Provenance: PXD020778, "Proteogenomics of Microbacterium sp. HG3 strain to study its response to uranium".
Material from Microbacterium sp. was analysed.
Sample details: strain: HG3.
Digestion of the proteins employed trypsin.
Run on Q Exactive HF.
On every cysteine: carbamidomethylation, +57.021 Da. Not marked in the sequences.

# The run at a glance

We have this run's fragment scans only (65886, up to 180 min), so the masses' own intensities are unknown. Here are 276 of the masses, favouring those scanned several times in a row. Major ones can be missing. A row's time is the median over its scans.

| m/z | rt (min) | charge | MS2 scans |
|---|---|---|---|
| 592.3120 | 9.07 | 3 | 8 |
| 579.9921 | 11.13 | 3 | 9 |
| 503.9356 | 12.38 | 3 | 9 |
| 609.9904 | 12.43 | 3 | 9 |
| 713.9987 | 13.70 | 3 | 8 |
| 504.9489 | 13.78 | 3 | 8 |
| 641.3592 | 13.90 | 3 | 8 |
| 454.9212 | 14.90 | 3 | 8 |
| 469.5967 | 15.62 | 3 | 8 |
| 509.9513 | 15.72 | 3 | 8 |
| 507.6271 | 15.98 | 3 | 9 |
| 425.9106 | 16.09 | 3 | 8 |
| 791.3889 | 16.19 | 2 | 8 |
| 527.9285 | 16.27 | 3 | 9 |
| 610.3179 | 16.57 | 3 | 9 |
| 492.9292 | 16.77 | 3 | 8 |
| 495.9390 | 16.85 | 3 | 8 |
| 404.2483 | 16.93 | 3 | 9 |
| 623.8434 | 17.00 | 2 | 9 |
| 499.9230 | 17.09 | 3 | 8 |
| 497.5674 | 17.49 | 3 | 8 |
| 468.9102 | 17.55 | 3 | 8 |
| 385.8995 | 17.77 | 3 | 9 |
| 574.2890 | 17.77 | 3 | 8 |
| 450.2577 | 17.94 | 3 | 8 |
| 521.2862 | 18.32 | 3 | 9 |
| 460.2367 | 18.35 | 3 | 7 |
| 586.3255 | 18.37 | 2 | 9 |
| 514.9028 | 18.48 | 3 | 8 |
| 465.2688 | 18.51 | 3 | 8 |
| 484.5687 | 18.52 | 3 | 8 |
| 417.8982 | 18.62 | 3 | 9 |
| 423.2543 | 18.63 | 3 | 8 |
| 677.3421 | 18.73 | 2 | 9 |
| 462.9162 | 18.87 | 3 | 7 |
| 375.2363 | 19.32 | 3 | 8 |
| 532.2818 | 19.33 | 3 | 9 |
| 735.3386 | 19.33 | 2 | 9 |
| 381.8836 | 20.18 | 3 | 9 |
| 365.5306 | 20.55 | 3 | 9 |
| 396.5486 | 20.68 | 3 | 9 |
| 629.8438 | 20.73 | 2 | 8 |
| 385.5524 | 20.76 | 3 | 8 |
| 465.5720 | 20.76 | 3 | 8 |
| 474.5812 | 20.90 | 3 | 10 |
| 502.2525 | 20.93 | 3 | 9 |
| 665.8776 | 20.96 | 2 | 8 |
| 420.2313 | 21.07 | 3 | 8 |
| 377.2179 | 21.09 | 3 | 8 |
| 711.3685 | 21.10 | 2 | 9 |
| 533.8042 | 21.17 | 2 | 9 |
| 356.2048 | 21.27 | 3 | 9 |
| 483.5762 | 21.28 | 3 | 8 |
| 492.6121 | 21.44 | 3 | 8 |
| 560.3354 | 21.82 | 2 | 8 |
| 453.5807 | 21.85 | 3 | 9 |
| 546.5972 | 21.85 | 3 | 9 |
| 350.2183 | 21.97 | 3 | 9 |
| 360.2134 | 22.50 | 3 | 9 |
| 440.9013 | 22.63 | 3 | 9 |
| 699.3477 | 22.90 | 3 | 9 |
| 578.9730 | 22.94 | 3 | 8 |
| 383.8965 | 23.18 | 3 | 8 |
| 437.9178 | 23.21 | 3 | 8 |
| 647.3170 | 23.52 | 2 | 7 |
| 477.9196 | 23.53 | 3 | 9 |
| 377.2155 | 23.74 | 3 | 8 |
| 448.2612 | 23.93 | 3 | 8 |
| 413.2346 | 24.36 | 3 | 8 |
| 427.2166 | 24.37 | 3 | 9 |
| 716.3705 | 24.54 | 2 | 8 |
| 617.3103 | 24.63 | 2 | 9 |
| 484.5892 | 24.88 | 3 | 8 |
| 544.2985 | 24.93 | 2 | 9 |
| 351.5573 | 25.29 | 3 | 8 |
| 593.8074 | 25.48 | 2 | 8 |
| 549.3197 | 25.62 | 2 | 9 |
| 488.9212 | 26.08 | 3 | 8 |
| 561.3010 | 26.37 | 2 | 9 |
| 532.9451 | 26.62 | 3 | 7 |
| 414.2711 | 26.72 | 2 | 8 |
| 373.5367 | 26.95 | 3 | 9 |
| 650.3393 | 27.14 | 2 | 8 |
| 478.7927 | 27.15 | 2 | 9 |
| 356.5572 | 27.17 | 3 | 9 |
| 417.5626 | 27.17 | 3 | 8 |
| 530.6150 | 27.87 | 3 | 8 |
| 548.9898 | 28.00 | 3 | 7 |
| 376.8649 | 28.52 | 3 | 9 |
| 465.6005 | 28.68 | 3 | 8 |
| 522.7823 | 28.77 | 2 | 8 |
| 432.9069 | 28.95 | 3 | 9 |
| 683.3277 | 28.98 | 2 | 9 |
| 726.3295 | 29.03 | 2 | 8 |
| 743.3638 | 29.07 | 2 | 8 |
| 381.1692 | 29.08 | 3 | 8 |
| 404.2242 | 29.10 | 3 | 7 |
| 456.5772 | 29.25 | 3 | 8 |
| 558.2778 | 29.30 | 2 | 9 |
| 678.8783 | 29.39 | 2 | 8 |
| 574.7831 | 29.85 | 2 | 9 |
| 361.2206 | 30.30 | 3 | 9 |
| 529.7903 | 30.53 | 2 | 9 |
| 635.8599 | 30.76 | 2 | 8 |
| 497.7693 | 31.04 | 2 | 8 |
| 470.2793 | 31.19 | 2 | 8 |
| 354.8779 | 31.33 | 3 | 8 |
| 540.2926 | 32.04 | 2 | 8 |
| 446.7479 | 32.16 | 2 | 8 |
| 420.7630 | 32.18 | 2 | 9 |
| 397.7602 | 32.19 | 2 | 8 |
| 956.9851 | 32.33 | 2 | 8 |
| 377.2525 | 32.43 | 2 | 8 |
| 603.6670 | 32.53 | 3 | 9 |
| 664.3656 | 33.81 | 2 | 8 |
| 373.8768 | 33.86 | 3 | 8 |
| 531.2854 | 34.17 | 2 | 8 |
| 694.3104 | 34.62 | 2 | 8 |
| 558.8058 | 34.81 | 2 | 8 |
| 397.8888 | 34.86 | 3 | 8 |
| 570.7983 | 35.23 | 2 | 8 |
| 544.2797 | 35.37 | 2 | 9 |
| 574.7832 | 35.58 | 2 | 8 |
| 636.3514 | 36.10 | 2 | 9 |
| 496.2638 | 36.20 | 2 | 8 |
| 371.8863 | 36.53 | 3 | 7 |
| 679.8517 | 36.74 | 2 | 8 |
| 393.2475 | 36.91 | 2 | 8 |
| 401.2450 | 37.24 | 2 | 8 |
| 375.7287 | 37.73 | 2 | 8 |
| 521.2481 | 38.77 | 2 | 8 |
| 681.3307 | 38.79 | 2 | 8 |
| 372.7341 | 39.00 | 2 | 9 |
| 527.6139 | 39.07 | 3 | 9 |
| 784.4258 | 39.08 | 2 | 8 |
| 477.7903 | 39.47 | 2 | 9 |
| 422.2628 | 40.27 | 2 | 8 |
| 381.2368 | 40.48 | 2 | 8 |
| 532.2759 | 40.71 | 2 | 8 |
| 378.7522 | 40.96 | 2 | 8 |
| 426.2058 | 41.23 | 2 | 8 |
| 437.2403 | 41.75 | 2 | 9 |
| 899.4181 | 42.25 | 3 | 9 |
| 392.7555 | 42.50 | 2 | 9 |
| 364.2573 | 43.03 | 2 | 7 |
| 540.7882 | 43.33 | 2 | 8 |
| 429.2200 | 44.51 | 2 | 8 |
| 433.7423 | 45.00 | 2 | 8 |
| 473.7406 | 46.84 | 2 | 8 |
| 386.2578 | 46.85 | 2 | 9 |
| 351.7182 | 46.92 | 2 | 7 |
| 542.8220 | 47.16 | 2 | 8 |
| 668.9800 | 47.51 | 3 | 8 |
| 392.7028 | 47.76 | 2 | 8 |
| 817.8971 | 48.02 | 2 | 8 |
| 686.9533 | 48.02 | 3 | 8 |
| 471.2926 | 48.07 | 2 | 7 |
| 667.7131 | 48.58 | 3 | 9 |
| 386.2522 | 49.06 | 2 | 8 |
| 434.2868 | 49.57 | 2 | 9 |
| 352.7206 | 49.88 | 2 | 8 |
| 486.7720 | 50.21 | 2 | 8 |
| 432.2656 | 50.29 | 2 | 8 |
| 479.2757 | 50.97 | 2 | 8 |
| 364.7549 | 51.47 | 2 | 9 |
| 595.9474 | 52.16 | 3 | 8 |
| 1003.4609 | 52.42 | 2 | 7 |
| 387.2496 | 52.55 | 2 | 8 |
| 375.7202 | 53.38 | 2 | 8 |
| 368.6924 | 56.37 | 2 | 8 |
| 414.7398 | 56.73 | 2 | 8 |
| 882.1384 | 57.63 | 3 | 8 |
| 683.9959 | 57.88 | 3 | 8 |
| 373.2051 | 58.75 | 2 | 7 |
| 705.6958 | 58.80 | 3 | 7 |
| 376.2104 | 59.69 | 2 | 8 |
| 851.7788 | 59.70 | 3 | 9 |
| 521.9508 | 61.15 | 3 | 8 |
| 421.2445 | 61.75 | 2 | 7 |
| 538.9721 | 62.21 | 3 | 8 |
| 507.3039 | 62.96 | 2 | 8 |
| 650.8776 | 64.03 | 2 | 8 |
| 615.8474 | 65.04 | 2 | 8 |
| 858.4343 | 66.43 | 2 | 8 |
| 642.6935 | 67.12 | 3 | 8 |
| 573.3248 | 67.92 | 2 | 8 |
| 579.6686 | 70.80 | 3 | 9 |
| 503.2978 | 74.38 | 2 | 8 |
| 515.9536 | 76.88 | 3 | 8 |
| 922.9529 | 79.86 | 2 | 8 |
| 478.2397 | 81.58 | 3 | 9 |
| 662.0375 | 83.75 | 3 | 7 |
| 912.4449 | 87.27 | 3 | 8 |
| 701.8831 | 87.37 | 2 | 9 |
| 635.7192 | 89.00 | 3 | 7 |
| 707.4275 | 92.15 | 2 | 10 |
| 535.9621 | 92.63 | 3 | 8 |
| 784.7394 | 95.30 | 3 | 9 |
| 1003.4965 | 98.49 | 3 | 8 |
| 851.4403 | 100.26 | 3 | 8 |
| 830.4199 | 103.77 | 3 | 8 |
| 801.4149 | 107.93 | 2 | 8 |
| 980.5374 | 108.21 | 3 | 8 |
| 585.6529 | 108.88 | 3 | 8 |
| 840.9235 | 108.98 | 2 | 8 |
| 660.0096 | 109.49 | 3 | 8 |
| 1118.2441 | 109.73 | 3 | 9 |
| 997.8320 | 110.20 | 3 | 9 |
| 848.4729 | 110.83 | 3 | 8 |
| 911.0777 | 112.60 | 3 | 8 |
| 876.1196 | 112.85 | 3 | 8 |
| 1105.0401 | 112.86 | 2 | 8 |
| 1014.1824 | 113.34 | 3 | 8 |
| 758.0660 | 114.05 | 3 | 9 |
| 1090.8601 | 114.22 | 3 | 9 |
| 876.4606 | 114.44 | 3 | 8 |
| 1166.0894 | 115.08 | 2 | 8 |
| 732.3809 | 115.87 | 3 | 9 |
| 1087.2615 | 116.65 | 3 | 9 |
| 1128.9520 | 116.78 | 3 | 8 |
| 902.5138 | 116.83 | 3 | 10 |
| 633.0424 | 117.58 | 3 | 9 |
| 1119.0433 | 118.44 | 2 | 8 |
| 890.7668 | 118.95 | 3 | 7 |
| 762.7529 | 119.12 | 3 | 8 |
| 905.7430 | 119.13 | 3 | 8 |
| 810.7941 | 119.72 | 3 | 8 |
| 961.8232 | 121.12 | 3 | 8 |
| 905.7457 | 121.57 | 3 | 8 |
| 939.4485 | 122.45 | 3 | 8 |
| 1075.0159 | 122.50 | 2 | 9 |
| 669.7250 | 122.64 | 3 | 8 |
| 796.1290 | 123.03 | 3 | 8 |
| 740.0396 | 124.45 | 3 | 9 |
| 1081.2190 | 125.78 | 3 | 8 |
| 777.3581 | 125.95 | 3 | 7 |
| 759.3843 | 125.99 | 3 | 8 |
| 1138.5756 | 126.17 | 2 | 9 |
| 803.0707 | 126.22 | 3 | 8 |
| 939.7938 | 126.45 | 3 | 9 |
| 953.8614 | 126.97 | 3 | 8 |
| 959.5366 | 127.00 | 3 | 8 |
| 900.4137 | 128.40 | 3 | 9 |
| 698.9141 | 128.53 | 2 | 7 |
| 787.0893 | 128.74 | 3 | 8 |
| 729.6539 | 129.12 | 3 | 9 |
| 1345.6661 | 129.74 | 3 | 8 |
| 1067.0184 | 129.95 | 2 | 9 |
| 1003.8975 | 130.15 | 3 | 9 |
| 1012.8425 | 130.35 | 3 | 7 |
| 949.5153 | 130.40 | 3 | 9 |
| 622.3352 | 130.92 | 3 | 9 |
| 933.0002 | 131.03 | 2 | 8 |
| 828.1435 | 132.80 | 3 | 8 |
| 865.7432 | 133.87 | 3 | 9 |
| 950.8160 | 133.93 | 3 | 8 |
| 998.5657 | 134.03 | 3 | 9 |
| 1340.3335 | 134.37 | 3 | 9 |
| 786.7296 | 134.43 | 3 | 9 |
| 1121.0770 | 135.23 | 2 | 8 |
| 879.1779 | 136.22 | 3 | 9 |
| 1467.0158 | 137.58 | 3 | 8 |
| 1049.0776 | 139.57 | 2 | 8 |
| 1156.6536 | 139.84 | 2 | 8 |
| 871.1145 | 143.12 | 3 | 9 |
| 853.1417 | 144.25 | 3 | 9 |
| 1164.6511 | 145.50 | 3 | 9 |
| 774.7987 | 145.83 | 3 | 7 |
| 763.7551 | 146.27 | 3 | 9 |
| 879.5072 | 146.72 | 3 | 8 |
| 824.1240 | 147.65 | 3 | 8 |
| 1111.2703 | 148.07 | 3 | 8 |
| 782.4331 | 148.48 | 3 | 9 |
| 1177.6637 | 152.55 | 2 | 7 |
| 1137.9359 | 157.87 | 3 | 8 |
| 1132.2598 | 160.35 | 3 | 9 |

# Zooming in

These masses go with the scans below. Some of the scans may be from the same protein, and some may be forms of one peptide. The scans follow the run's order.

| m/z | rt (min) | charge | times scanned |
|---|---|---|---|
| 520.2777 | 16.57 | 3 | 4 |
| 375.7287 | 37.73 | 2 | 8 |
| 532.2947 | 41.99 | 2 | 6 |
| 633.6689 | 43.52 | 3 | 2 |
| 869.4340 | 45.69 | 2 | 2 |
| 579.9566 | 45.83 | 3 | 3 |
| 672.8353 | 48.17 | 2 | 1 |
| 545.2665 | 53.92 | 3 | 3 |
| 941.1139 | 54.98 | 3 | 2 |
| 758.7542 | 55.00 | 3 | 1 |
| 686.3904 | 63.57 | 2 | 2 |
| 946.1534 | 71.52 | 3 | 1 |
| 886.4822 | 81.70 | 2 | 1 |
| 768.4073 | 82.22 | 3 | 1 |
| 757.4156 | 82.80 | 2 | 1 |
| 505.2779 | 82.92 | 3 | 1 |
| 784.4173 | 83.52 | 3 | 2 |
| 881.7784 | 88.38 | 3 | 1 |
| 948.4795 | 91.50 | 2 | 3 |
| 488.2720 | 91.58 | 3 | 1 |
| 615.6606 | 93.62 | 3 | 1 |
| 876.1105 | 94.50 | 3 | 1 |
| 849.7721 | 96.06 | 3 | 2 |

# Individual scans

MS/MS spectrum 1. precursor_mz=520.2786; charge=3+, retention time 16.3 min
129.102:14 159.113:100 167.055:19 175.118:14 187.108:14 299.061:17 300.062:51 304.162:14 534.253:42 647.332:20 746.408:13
Candidates:
1) SVGRPSTQVLTEER, probability 90%
Annotation:
a2: 159.113
y1: 175.118
b2: 187.108
y2: 304.162
y4: 534.253
y5: 647.332
y6: 746.408

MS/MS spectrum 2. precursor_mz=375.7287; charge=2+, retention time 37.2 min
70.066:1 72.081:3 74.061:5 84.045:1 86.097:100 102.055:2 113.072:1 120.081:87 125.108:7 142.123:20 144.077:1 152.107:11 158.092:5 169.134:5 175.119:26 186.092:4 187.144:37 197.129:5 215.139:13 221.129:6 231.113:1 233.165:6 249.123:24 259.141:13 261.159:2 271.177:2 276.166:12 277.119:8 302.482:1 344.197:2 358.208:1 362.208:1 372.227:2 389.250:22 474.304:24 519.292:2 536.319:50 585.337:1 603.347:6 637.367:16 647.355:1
Candidates:
1) AAKFSVK, probability 55%
Annotation:
V immonium: 72.081
F immonium: 120.081
b3: 271.177

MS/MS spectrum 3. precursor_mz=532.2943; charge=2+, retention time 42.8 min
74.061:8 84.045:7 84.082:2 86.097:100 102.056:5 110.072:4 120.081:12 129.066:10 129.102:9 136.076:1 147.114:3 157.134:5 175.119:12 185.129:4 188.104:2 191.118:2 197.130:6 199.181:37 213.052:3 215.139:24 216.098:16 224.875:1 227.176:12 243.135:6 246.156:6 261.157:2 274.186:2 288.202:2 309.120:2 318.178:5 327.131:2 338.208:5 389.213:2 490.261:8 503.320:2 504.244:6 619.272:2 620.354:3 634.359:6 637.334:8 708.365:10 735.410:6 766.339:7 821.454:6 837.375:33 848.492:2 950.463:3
Candidates:
1) EIIAFTAGNK, probability 99%
Annotation:
T immonium: 74.061
E-H2O immonium: 84.045
K-NH3 immonium: 84.082
L/I immonium: 86.097
a1: 102.056
F immonium: 120.081
int AG: 129.066
y1-H2O: 129.102
y1: 147.114
int IA-CO: 157.134
int IA: 185.129
int II-CO: 199.181
a2: 215.139
int II: 227.176
b2: 243.135
y2: 261.157
y3: 318.178
b3-H2O: 338.208
y4: 389.213
y5: 490.261
y6: 637.334
y7: 708.365
y8: 821.454
Looks chimeric with: TNLTMALTAK (2+), giving b2 216.098, y5 503.320, y6 634.359, y7 735.410, y8 848.492

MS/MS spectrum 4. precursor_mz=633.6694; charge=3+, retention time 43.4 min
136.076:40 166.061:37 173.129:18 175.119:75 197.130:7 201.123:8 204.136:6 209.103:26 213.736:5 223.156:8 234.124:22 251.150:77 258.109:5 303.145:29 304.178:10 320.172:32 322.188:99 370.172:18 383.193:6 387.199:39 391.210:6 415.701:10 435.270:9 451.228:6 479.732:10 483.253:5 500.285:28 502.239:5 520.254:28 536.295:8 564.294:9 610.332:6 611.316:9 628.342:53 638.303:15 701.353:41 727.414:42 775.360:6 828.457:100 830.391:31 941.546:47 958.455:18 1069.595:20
Candidates:
1) YRPFHEQITVQLPDR, probability 99%
Annotation:
Y immonium: 136.076
int TV-CO: 173.129
y1: 175.119
int TV: 201.123
int EQ: 258.109
b2-NH3: 303.145
b2: 320.172
y3-NH3: 370.172
y3: 387.199
b6 2+: 415.701
b7 2+: 479.732
y4-NH3: 483.253
y4: 500.285
a4: 536.295
b4: 564.294
y5-H2O: 610.332
y5-NH3: 611.316
y5: 628.342
b5: 701.353
y6: 727.414
y7: 828.457
b6: 830.391
y8: 941.546
b7: 958.455
y9: 1069.595

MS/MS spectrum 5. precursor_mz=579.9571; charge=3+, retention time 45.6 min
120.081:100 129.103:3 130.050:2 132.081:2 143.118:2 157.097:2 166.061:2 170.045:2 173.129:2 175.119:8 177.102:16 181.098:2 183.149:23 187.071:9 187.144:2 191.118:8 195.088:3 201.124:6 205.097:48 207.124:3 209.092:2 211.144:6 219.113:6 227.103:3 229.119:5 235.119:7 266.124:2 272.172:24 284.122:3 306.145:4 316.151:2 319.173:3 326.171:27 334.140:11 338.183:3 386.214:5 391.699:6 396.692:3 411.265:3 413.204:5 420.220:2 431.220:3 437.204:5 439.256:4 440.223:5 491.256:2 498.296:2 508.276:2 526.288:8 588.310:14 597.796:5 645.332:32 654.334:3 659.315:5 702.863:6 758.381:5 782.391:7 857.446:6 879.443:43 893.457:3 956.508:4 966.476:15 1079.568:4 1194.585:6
Candidates:
1) FGEPLDLSPHGPATSGR, probability 95%
2) FGEPIDLSPHGPATSGR, probability 5%
The I/L forms fit the peaks equally well.
Annotation under the best match:
F immonium: 120.081
int LS-CO: 173.129
y1: 175.119
a2: 177.102
int PL-CO: 183.149
int GE: 187.071
int HG: 195.088
int LS: 201.124
b2: 205.097
int PH-CO: 207.124
int EP-H2O: 209.092
int PL: 211.144
int EP: 227.103
int LD: 229.119
int PH: 235.119
int GEP: 284.122
a3: 306.145
int DLS: 316.151
y3: 319.173
int PLD: 326.171
b3: 334.140
y8 2+: 391.699
int DLSP: 413.204
y4: 420.220
y9-H2O 2+: 431.220
int PLDL: 439.256
y9 2+: 440.223
y5: 491.256
int PLDLS: 526.288
y6: 588.310
y12 2+: 597.796
y7: 645.332
y13 2+: 654.334
y14 2+: 702.863
y15-H2O 2+: 758.381
y8: 782.391
y9: 879.443
y10: 966.476
y11: 1079.568
y12: 1194.585

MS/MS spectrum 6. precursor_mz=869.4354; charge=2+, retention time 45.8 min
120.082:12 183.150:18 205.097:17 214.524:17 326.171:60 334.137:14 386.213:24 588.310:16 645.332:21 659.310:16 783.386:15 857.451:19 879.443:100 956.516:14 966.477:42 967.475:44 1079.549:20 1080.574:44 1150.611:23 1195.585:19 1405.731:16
The same neutral mass as scan 5, in a different charge state and at about the same time. The peaks in common include scan 5's b2, b3, y6, y7, y9 and y10.
Candidates:
1) FGEPLDLSPHGPATSGR, probability 85%
2) FGEPIDLSPHGPATSGR, probability 5%
The I/L forms fit the peaks equally well.
Annotation under the best match:
F immonium: 120.082
b2: 205.097
int PLD: 326.171
b3: 334.137
y6: 588.310
y7: 645.332
b6: 659.310
y9: 879.443
y10: 966.477
y10 iso1: 967.475

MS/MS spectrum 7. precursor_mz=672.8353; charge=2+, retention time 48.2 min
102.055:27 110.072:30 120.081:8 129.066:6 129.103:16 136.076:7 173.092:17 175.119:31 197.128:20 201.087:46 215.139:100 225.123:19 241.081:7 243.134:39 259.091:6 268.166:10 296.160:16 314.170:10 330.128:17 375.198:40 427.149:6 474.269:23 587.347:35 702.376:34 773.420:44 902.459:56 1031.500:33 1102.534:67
Candidates:
1) ELAEEADLVAER, probability 99%
Annotation:
a1: 102.055
int AE-CO: 173.092
y1: 175.119
int AE: 201.087
a2: 215.139
b2-H2O: 225.123
int EE-H2O: 241.081
b2: 243.134
int EE: 259.091
b3-H2O: 296.160
b3: 314.170
int AEE: 330.128
y3: 375.198
y4: 474.269
y5: 587.347
y6: 702.376
y7: 773.420
y8: 902.459
y9: 1031.500
y10: 1102.534

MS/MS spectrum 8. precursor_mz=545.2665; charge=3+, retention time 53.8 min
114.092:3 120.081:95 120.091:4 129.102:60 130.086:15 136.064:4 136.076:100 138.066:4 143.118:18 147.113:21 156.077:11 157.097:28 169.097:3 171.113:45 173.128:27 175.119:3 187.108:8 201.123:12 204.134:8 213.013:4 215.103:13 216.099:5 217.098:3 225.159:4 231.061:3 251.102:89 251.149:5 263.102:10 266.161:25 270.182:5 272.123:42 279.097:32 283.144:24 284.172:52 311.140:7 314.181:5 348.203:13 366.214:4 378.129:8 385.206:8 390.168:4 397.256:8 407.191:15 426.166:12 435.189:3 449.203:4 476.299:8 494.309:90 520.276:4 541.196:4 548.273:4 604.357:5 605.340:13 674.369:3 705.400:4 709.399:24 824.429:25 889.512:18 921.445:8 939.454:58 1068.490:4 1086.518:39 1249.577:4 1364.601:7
Candidates:
1) LGVDYFDDSQPLHK, probability 99%
Annotation:
F immonium: 120.081
y1-H2O: 129.102
y1-NH3: 130.086
Y immonium: 136.076
a2: 143.118
y1: 147.113
int GV: 157.097
b2: 171.113
int VD-CO: 187.108
int VD: 215.103
int SQ: 216.099
int DD: 231.061
int DY-CO: 251.102
int LH: 251.149
int FD: 263.102
y2-H2O: 266.161
b3: 270.182
int GVD: 272.123
int DY: 279.097
int YF-CO: 283.144
y2: 284.172
int YF: 311.140
int PLH: 348.203
int FDD: 378.129
b4: 385.206
y3: 397.256
int DYF: 426.166
int GVDY: 435.189
y4-H2O: 476.299
y4: 494.309
a5: 520.276
int DYFD: 541.196
b5: 548.273
y5-NH3: 605.340
y6: 709.399
y7: 824.429
y8-H2O: 921.445
y8: 939.454
y9: 1086.518
y10: 1249.577
y11: 1364.601

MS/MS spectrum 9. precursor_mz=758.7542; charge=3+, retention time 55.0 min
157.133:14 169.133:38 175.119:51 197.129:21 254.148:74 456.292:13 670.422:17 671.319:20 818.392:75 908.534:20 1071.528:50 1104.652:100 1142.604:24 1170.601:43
Candidates:
1) RSNAGGGAFPVGVPVTHTIPALR, probability 90%
Annotation:
int PV-CO: 169.133
y1: 175.119
int PV: 197.129
int PVG: 254.148
y4: 456.292
y6: 670.422
b8: 671.319
b9: 818.392
y8: 908.534
b12: 1071.528
y10: 1104.652
a13: 1142.604
b13: 1170.601

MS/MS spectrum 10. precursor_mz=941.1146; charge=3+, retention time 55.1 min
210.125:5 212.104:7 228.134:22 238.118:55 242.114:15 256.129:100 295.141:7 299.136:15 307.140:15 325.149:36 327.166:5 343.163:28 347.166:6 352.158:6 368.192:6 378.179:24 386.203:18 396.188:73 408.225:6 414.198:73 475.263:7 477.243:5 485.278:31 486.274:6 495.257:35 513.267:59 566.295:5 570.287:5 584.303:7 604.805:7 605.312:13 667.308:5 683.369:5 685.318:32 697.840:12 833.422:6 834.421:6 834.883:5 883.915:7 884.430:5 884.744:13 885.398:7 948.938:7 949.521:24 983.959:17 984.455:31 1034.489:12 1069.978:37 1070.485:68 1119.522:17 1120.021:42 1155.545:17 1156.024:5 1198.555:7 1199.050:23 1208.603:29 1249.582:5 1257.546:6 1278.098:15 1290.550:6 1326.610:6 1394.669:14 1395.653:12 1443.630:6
Candidates:
1) VAPGTSAVGDAEVSADADSGDVYALRGDR, probability 90%
Annotation:
int AVG: 228.134
int PGT-H2O: 238.118
int PGT: 256.129
int APGT: 327.166
int PGTS: 343.163
y3: 347.166
b5-H2O: 408.225
int PGTSA: 414.198
y8 2+: 475.263
b6-H2O: 495.257
b6: 513.267
b7-H2O: 566.295
b7: 584.303
y11 2+: 604.805
b8: 683.369
y13 2+: 697.840
y7-NH3: 833.422
y7-NH3 iso1: 834.421
y17 2+: 883.915
y8: 949.521
y19 2+: 983.959
y19 2+ iso1: 984.455
y21 2+: 1069.978
y21 2+ iso1: 1070.485
y22 2+: 1119.522
y22 2+ iso1: 1120.021
y24 2+: 1198.555
y11: 1208.603
y13: 1394.669

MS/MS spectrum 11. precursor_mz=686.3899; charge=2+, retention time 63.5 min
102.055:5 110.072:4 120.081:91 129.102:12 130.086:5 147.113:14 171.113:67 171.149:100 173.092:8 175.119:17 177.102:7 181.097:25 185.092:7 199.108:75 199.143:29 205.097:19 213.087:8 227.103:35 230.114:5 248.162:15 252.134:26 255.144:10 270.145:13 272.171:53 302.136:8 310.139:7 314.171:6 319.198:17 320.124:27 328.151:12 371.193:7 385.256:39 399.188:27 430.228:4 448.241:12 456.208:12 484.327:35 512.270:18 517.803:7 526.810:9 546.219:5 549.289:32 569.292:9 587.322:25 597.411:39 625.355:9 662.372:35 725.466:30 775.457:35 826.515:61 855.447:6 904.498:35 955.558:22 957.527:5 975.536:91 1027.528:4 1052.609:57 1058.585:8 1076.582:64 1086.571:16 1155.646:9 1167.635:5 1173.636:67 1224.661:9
Candidates:
1) VVPTAELLTEATK, probability 99%
Annotation:
E immonium: 102.055
y1-H2O: 129.102
y1-NH3: 130.086
y1: 147.113
a2: 171.149
b2: 199.143
y2: 248.162
int PTA-H2O: 252.134
int PTA: 270.145
int TAE: 302.136
int AEL: 314.171
y3: 319.198
int PTAE: 399.188
y4-H2O: 430.228
y4: 448.241
int PTAEL: 512.270
y5: 549.289
y11 2+: 587.322
int PTAELL: 625.355
y6: 662.372
y7: 775.457
y8: 904.498
y9-H2O: 957.527
y9: 975.536
y10: 1076.582
y11: 1173.636
Looks chimeric with: FGDPETQIVLPR (2+), giving y1 175.119, b2 205.097, y2 272.171, b3 320.124, y3 385.256, y4 484.327, b5 546.219, y5 597.411, y6 725.466, y7 826.515, y8 955.558, y9 1052.609, y10 1167.635, y11 1224.661

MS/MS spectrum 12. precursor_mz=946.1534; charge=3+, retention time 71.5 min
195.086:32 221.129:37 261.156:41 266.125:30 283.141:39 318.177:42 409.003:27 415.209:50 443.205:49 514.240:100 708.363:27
Against scan 3, this peptide measures about 1772.86 Da heavier. The peaks in common include that scan's y2, y3 and y7.
Candidates:
1) TFGHAGTIQVAFSGAGDREIIAFTAGNK, probability 60%
Annotation:
int GH: 195.086
a2: 221.129
y2: 261.156
int GHA: 266.125
y3: 318.177
a4: 415.209
b4: 443.205
b5: 514.240
y7: 708.363

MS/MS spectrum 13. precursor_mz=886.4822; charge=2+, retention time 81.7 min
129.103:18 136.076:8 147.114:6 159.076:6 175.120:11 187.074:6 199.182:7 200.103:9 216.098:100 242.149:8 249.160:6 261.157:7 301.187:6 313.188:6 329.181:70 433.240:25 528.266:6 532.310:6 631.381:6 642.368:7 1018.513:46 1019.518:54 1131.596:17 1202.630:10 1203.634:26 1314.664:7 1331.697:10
Candidates:
1) TNILQAIGSGADVVTANK, probability 99%
Annotation:
y1-H2O: 129.103
y1: 147.114
int QA: 200.103
b2: 216.098
int LQ: 242.149
y2: 261.157
a3: 301.187
int LQA: 313.188
b3: 329.181
y4: 433.240
y5: 532.310
y6: 631.381
y11: 1018.513
y11 iso1: 1019.518
y12: 1131.596
y13: 1202.630

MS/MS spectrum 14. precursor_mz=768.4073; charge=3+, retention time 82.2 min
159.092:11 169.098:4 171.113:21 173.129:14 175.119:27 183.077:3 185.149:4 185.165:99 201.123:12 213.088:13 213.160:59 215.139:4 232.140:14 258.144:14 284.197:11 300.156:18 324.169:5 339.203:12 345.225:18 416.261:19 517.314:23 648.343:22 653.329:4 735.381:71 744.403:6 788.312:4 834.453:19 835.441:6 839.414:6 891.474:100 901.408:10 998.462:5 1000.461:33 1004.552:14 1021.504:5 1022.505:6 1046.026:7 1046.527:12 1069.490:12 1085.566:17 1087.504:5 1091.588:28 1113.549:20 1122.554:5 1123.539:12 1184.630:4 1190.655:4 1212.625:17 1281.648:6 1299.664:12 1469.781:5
Candidates:
1) LVASDNDREIVSLGVSMTALGR, probability 99%
Annotation:
int VA: 171.113
int SL-CO: 173.129
y1: 175.119
a2: 185.165
int SL: 201.123
b2: 213.160
y2: 232.140
int VAS: 258.144
b3: 284.197
y3: 345.225
y4: 416.261
y5: 517.314
y6: 648.343
y7: 735.381
y8: 834.453
y9: 891.474
b9: 1000.461
y10: 1004.552
y20 2+: 1046.026
y20 2+ iso1: 1046.527
a10: 1085.566
y11: 1091.588
b10: 1113.549
a11: 1184.630
y12: 1190.655
b11: 1212.625
b12-H2O: 1281.648
b12: 1299.664
b14: 1469.781

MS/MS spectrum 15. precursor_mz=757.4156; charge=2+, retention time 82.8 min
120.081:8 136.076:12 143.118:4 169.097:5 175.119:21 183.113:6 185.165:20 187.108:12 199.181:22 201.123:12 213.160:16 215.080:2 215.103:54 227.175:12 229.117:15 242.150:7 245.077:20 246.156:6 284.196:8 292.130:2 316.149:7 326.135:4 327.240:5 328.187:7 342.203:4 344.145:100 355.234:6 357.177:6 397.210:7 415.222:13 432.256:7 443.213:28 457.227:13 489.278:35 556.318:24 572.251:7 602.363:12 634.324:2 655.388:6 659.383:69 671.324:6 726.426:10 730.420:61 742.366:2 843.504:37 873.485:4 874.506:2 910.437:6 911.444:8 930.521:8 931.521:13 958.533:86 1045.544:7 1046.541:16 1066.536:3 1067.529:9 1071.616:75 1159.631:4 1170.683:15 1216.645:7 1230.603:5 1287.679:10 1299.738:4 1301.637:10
Candidates:
1) VDEVIDLAGIGSVAR, probability 99%
Annotation:
y1: 175.119
int VI-CO: 185.165
a2: 187.108
int EV-CO: 201.123
int VI: 213.160
b2: 215.103
int EV: 229.117
int LAG: 242.150
int DE: 245.077
y2: 246.156
a3: 316.149
b3-H2O: 326.135
int VID: 328.187
int EVI: 342.203
b3: 344.145
int LAGI: 355.234
int DLAG: 357.177
a4: 415.222
y4: 432.256
b4: 443.213
int DEVI: 457.227
y5: 489.278
y6: 602.363
y7: 659.383
b6: 671.324
y8: 730.420
y9: 843.504
y10: 958.533
y11: 1071.616
y12: 1170.683
y13: 1299.738

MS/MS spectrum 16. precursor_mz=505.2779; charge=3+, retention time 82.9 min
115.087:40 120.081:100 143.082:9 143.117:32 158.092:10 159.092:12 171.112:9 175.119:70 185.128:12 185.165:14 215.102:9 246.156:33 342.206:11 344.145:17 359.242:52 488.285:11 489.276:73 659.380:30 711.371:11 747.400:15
The same neutral mass as scan 15, at another charge and at about the same time. Recurring here: scan 15's b2, b3, y1, y2, y5 and y7.
Candidates:
1) VDEVIDLAGIGSVAR, probability 90%
Annotation:
int GI-CO: 143.117
y1-NH3: 158.092
int GI: 171.112
y1: 175.119
int LA: 185.128
b2: 215.102
y2: 246.156
b3: 344.145
y5: 489.276
y7: 659.380

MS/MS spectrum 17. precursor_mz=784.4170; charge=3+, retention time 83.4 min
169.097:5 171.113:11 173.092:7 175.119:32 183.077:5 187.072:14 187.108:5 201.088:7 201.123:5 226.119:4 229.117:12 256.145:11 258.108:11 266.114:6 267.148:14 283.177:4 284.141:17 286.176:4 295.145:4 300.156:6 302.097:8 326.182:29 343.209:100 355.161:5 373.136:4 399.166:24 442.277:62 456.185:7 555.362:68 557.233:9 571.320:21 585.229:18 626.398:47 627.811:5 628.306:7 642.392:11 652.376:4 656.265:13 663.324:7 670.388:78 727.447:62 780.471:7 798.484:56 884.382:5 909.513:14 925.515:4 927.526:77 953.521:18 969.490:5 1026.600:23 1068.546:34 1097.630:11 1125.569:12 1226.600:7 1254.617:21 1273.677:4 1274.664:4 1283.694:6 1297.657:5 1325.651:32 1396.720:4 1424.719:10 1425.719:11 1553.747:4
Candidates:
1) VSLRDVPWDGEAVEATALVPAR, probability 99%
Annotation:
b2-H2O: 169.097
int AV: 171.113
int AT: 173.092
y1: 175.119
int EA-H2O: 183.077
int GE: 187.072
b2: 187.108
int EA: 201.088
int SL: 201.123
int VE: 229.117
int PW-CO: 256.145
int GEA: 258.108
int PW: 284.141
int TAL: 286.176
int EAV: 300.156
int DGE: 302.097
y3-NH3: 326.182
y3: 343.209
int DGEA: 373.136
int PWD: 399.166
y4: 442.277
int PWDG: 456.185
y5: 555.362
b5: 571.320
int PWDGE: 585.229
y6: 626.398
b11 2+: 627.811
a6: 642.392
b6-H2O: 652.376
int PWDGEA: 656.265
b12 2+: 663.324
b6: 670.388
y7: 727.447
y8-H2O: 780.471
y8: 798.484
y9-H2O: 909.513
y9: 927.526
b8: 953.521
y10: 1026.600
b9: 1068.546
y11: 1097.630
b10: 1125.569
b11: 1254.617
y13: 1283.694
a12: 1297.657
b12: 1325.651
a13: 1396.720
b13: 1424.719
b13 iso1: 1425.719
b14: 1553.747

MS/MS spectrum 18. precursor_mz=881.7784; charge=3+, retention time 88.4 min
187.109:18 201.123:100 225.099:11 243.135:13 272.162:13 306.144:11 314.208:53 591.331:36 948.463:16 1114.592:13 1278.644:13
Candidates:
1) TVLLSSHLMSEMAQTADHVIVM[+15.9949]GR at M+1, probability 50%
Annotation:
b2: 201.123
int SH: 225.099
b3: 314.208
y5: 591.331

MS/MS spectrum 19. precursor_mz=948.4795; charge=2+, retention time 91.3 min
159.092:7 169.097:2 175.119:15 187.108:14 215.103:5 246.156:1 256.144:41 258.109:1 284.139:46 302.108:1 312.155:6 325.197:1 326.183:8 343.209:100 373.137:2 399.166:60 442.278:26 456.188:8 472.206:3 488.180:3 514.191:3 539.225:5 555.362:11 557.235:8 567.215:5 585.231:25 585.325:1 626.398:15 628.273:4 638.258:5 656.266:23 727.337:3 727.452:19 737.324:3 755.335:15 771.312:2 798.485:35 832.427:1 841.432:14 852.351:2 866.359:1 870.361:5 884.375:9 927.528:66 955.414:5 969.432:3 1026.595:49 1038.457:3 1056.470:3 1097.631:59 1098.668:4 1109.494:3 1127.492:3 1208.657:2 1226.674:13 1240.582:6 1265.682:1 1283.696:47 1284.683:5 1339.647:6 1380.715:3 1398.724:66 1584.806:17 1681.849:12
Against scan 17, this peptide measures about 455.28 Da lighter. The peaks in common include scan 17's y5, y6, y7, y8, y9, y10, y11 and y13. Moved by the same mass: that scan's b6 to 215.103 (b2 here), b12 to 870.361 (b8 here), b13 to 969.432 (b9 here).
Candidates:
1) DVPWDGEAVEATALVPAR, probability 99%
Annotation:
W immonium: 159.092
int PA: 169.097
y1: 175.119
a2: 187.108
b2: 215.103
y2: 246.156
int PW-CO: 256.144
int GEA: 258.109
int PW: 284.139
b3: 312.155
y3-H2O: 325.197
y3-NH3: 326.183
y3: 343.209
int DGEA: 373.137
int PWD: 399.166
y4: 442.278
int PWDG: 456.188
int WDGE: 488.180
y5: 555.362
int PWDGE: 585.231
y6: 626.398
int PWDGEA: 656.266
y7: 727.452
y8: 798.485
y16-H2O 2+: 832.427
y16 2+: 841.432
b8-H2O: 852.351
b8: 870.361
y9: 927.528
b9: 969.432
y10: 1026.595
y11: 1097.631
y12-H2O: 1208.657
y12: 1226.674
y13-H2O: 1265.682
y13: 1283.696
y14-H2O: 1380.715
y14: 1398.724
y15: 1584.806
y16: 1681.849

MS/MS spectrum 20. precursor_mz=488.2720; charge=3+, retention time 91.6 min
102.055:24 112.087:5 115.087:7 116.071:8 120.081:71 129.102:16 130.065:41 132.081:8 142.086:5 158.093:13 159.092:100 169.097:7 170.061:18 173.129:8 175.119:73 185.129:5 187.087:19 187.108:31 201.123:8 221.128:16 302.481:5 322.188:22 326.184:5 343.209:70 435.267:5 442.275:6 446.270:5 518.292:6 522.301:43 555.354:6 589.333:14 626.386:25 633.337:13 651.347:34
Candidates:
1) KLALEAWESLFR, probability 99%
Annotation:
E immonium: 102.055
R-NH3 immonium: 112.087
F immonium: 120.081
y1-NH3: 158.093
W immonium: 159.092
int SL-CO: 173.129
y1: 175.119
int LA: 185.129
int SL: 201.123
y2: 322.188
y3: 435.267
y4: 522.301
b5: 555.354
b6: 626.386
y5-H2O: 633.337
y5: 651.347

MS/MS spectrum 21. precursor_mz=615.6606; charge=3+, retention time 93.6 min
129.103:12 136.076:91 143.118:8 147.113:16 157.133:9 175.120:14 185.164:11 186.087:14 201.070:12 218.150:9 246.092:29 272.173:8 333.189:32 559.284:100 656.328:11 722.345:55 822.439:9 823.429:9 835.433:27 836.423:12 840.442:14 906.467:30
Candidates:
1) QLLDEGLAVALYPEGTR, probability 99%
Annotation:
Y immonium: 136.076
y1: 175.120
y3: 333.189
y5: 559.284
b6: 656.328
y6: 722.345
b8-H2O: 822.439
b8-NH3: 823.429
y7: 835.433
b8: 840.442
y8: 906.467

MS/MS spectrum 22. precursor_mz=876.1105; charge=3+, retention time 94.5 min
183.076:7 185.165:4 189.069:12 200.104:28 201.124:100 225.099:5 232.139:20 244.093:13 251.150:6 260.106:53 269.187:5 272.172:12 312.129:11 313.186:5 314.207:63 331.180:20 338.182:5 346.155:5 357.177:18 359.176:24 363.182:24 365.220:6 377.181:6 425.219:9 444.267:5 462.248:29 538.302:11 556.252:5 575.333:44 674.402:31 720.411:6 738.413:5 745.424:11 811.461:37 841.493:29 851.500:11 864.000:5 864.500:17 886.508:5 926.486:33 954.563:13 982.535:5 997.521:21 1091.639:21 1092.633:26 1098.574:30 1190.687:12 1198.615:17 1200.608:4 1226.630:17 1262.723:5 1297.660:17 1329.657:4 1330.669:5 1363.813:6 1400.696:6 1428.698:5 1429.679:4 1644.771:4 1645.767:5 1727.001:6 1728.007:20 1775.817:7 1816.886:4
Candidates:
1) TVLLSSHLMSEMAQTADHVIVMGR, probability 99%
Annotation:
int AQ: 200.104
b2: 201.124
int SH: 225.099
y2: 232.139
int HL: 251.150
int SSH: 312.129
b3: 314.207
int SHL: 338.182
y3-NH3: 346.155
y3: 363.182
y4: 462.248
y5: 575.333
y6: 674.402
b7-H2O: 720.411
b7: 738.413
y7: 811.461
b8: 851.500
y8: 926.486
b9: 982.535
y9: 997.521
y10: 1098.574
b11: 1198.615
y11: 1226.630
y12: 1297.660
b12: 1329.657
b12 iso1: 1330.669
b13: 1400.696
y13: 1428.698
y15: 1644.771
y15 iso1: 1645.767
y16: 1775.817
Looks chimeric with: MGAVIDQLAPGPLTAVHLGAGALTVPR (3+), giving b2 189.069, b3 260.106, y2 272.172, b4 359.176, y9 841.493, y11 1091.639, y18 1727.001

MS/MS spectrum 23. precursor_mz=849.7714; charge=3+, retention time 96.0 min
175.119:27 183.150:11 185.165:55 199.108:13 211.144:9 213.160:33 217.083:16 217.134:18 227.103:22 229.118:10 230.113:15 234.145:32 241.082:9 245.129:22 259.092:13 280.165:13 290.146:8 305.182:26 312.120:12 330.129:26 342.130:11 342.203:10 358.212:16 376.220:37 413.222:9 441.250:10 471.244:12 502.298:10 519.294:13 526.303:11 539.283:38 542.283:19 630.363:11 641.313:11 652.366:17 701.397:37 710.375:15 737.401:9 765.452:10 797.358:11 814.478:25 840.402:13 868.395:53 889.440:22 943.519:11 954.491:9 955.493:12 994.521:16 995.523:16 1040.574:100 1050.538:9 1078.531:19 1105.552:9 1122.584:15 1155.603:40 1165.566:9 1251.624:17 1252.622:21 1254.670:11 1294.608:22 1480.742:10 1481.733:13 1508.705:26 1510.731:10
Candidates:
1) LVEEAPAPFLTQEQNDLLYAASK, probability 99%
Annotation:
a2: 185.165
b2: 213.160
int AAS: 230.113
y2: 234.145
y3: 305.182
int EEA-H2O: 312.120
int EEA: 330.129
b3: 342.203
y4-H2O: 358.212
y4: 376.220
int PAPF: 413.222
b4: 471.244
int PAPFL: 526.303
y5: 539.283
b5: 542.283
y6: 652.366
b7: 710.375
y7: 765.452
b9: 954.491
y9: 994.521
y9 iso1: 995.523
y10-NH3: 1105.552
y10: 1122.584
y11: 1251.624
y11 iso1: 1252.622
y13: 1480.742
y13 iso1: 1481.733
Looks chimeric with: TDRYFNAPLSEVDPEIAQVLDR (3+), giving y1 175.119, b2 217.083, y2 290.146, y4 502.298, y6 701.397, b6 797.358, y7 814.478, b7 868.395, y8 943.519, y9 1040.574, b9 1078.531, y10 1155.603, b10 1165.566, y11 1254.670, b11 1294.608, b13 1508.705

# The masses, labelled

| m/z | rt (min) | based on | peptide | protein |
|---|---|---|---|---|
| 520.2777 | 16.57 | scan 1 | SVGRPSTQVLTEER | - |
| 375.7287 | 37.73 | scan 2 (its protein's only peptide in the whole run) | AAKFSVK (uncertain) | hemA, if the peptide is right (rests on one peptide) |
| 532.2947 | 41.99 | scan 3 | EIIAFTAGNK | dnaN |
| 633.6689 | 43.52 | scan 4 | YRPFHEQITVQLPDR | - |
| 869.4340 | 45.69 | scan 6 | FGEPLDLSPHGPATSGR | 1-acyl-sn-glycerol-3-phosphate acyltransferase (A0ACD4B290) |
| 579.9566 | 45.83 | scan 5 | FGEPLDLSPHGPATSGR | 1-acyl-sn-glycerol-3-phosphate acyltransferase (A0ACD4B290) |
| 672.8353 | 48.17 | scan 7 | ELAEEADLVAER | - |
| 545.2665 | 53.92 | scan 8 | LGVDYFDDSQPLHK | - |
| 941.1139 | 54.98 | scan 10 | VAPGTSAVGDAEVSADADSGDVYALRGDR | - |
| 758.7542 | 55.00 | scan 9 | RSNAGGGAFPVGVPVTHTIPALR | - |
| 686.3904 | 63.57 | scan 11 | VVPTAELLTEATK | - |
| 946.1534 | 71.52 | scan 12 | TFGHAGTIQVAFSGAGDREIIAFTAGNK (uncertain) | dnaN, if the peptide is right |
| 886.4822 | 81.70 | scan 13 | TNILQAIGSGADVVTANK | - |
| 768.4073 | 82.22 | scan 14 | LVASDNDREIVSLGVSMTALGR | - |
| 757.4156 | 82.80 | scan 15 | VDEVIDLAGIGSVAR | ABC transporter ATP-binding protein (A0ACD4B3V4) |
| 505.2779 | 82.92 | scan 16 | VDEVIDLAGIGSVAR | ABC transporter ATP-binding protein (A0ACD4B3V4) |
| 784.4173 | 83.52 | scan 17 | VSLRDVPWDGEAVEATALVPAR | dnaN |
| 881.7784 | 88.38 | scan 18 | TVLLSSHLMSEMAQTADHVIVM[+15.9949]GR at M+1 (uncertain) | ABC transporter ATP-binding protein (A0ACD4B3V4), if the peptide is right |
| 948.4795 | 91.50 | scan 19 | DVPWDGEAVEATALVPAR | dnaN |
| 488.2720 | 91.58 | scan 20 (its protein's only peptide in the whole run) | KLALEAWESLFR | MarR family transcriptional regulator (A0A4Y4BBD2) (rests on one peptide) |
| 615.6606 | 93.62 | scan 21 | QLLDEGLAVALYPEGTR | 1-acyl-sn-glycerol-3-phosphate acyltransferase (A0ACD4B290) |
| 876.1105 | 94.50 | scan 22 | TVLLSSHLMSEMAQTADHVIVMGR | ABC transporter ATP-binding protein (A0ACD4B3V4) |
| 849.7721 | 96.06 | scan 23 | LVEEAPAPFLTQEQNDLLYAASK | - |

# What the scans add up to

- Scans 3, 17 and 19: 3 peptides of DNA polymerase III subunit beta (dnaN, A0ACD4B5K2, Microbacterium maritypicum). These scans cover residues 175-196 and 222-231 of its 380 residues. Scan 12 may belong here too.
- Scans 5, 6 and 21: 2 peptides of 1-acyl-sn-glycerol-3-phosphate acyltransferase (NMQ05_10675, A0ACD4B290, Microbacterium maritypicum). These scans cover residues 134-150 and 203-219 of its 265 residues.
- Scans 15, 16 and 22: 2 peptides of ABC transporter ATP-binding protein (NMQ05_13590, A0ACD4B3V4, Microbacterium maritypicum). These scans cover residues 108-122 and 179-202 of its 303 residues. Scan 18 may belong here too.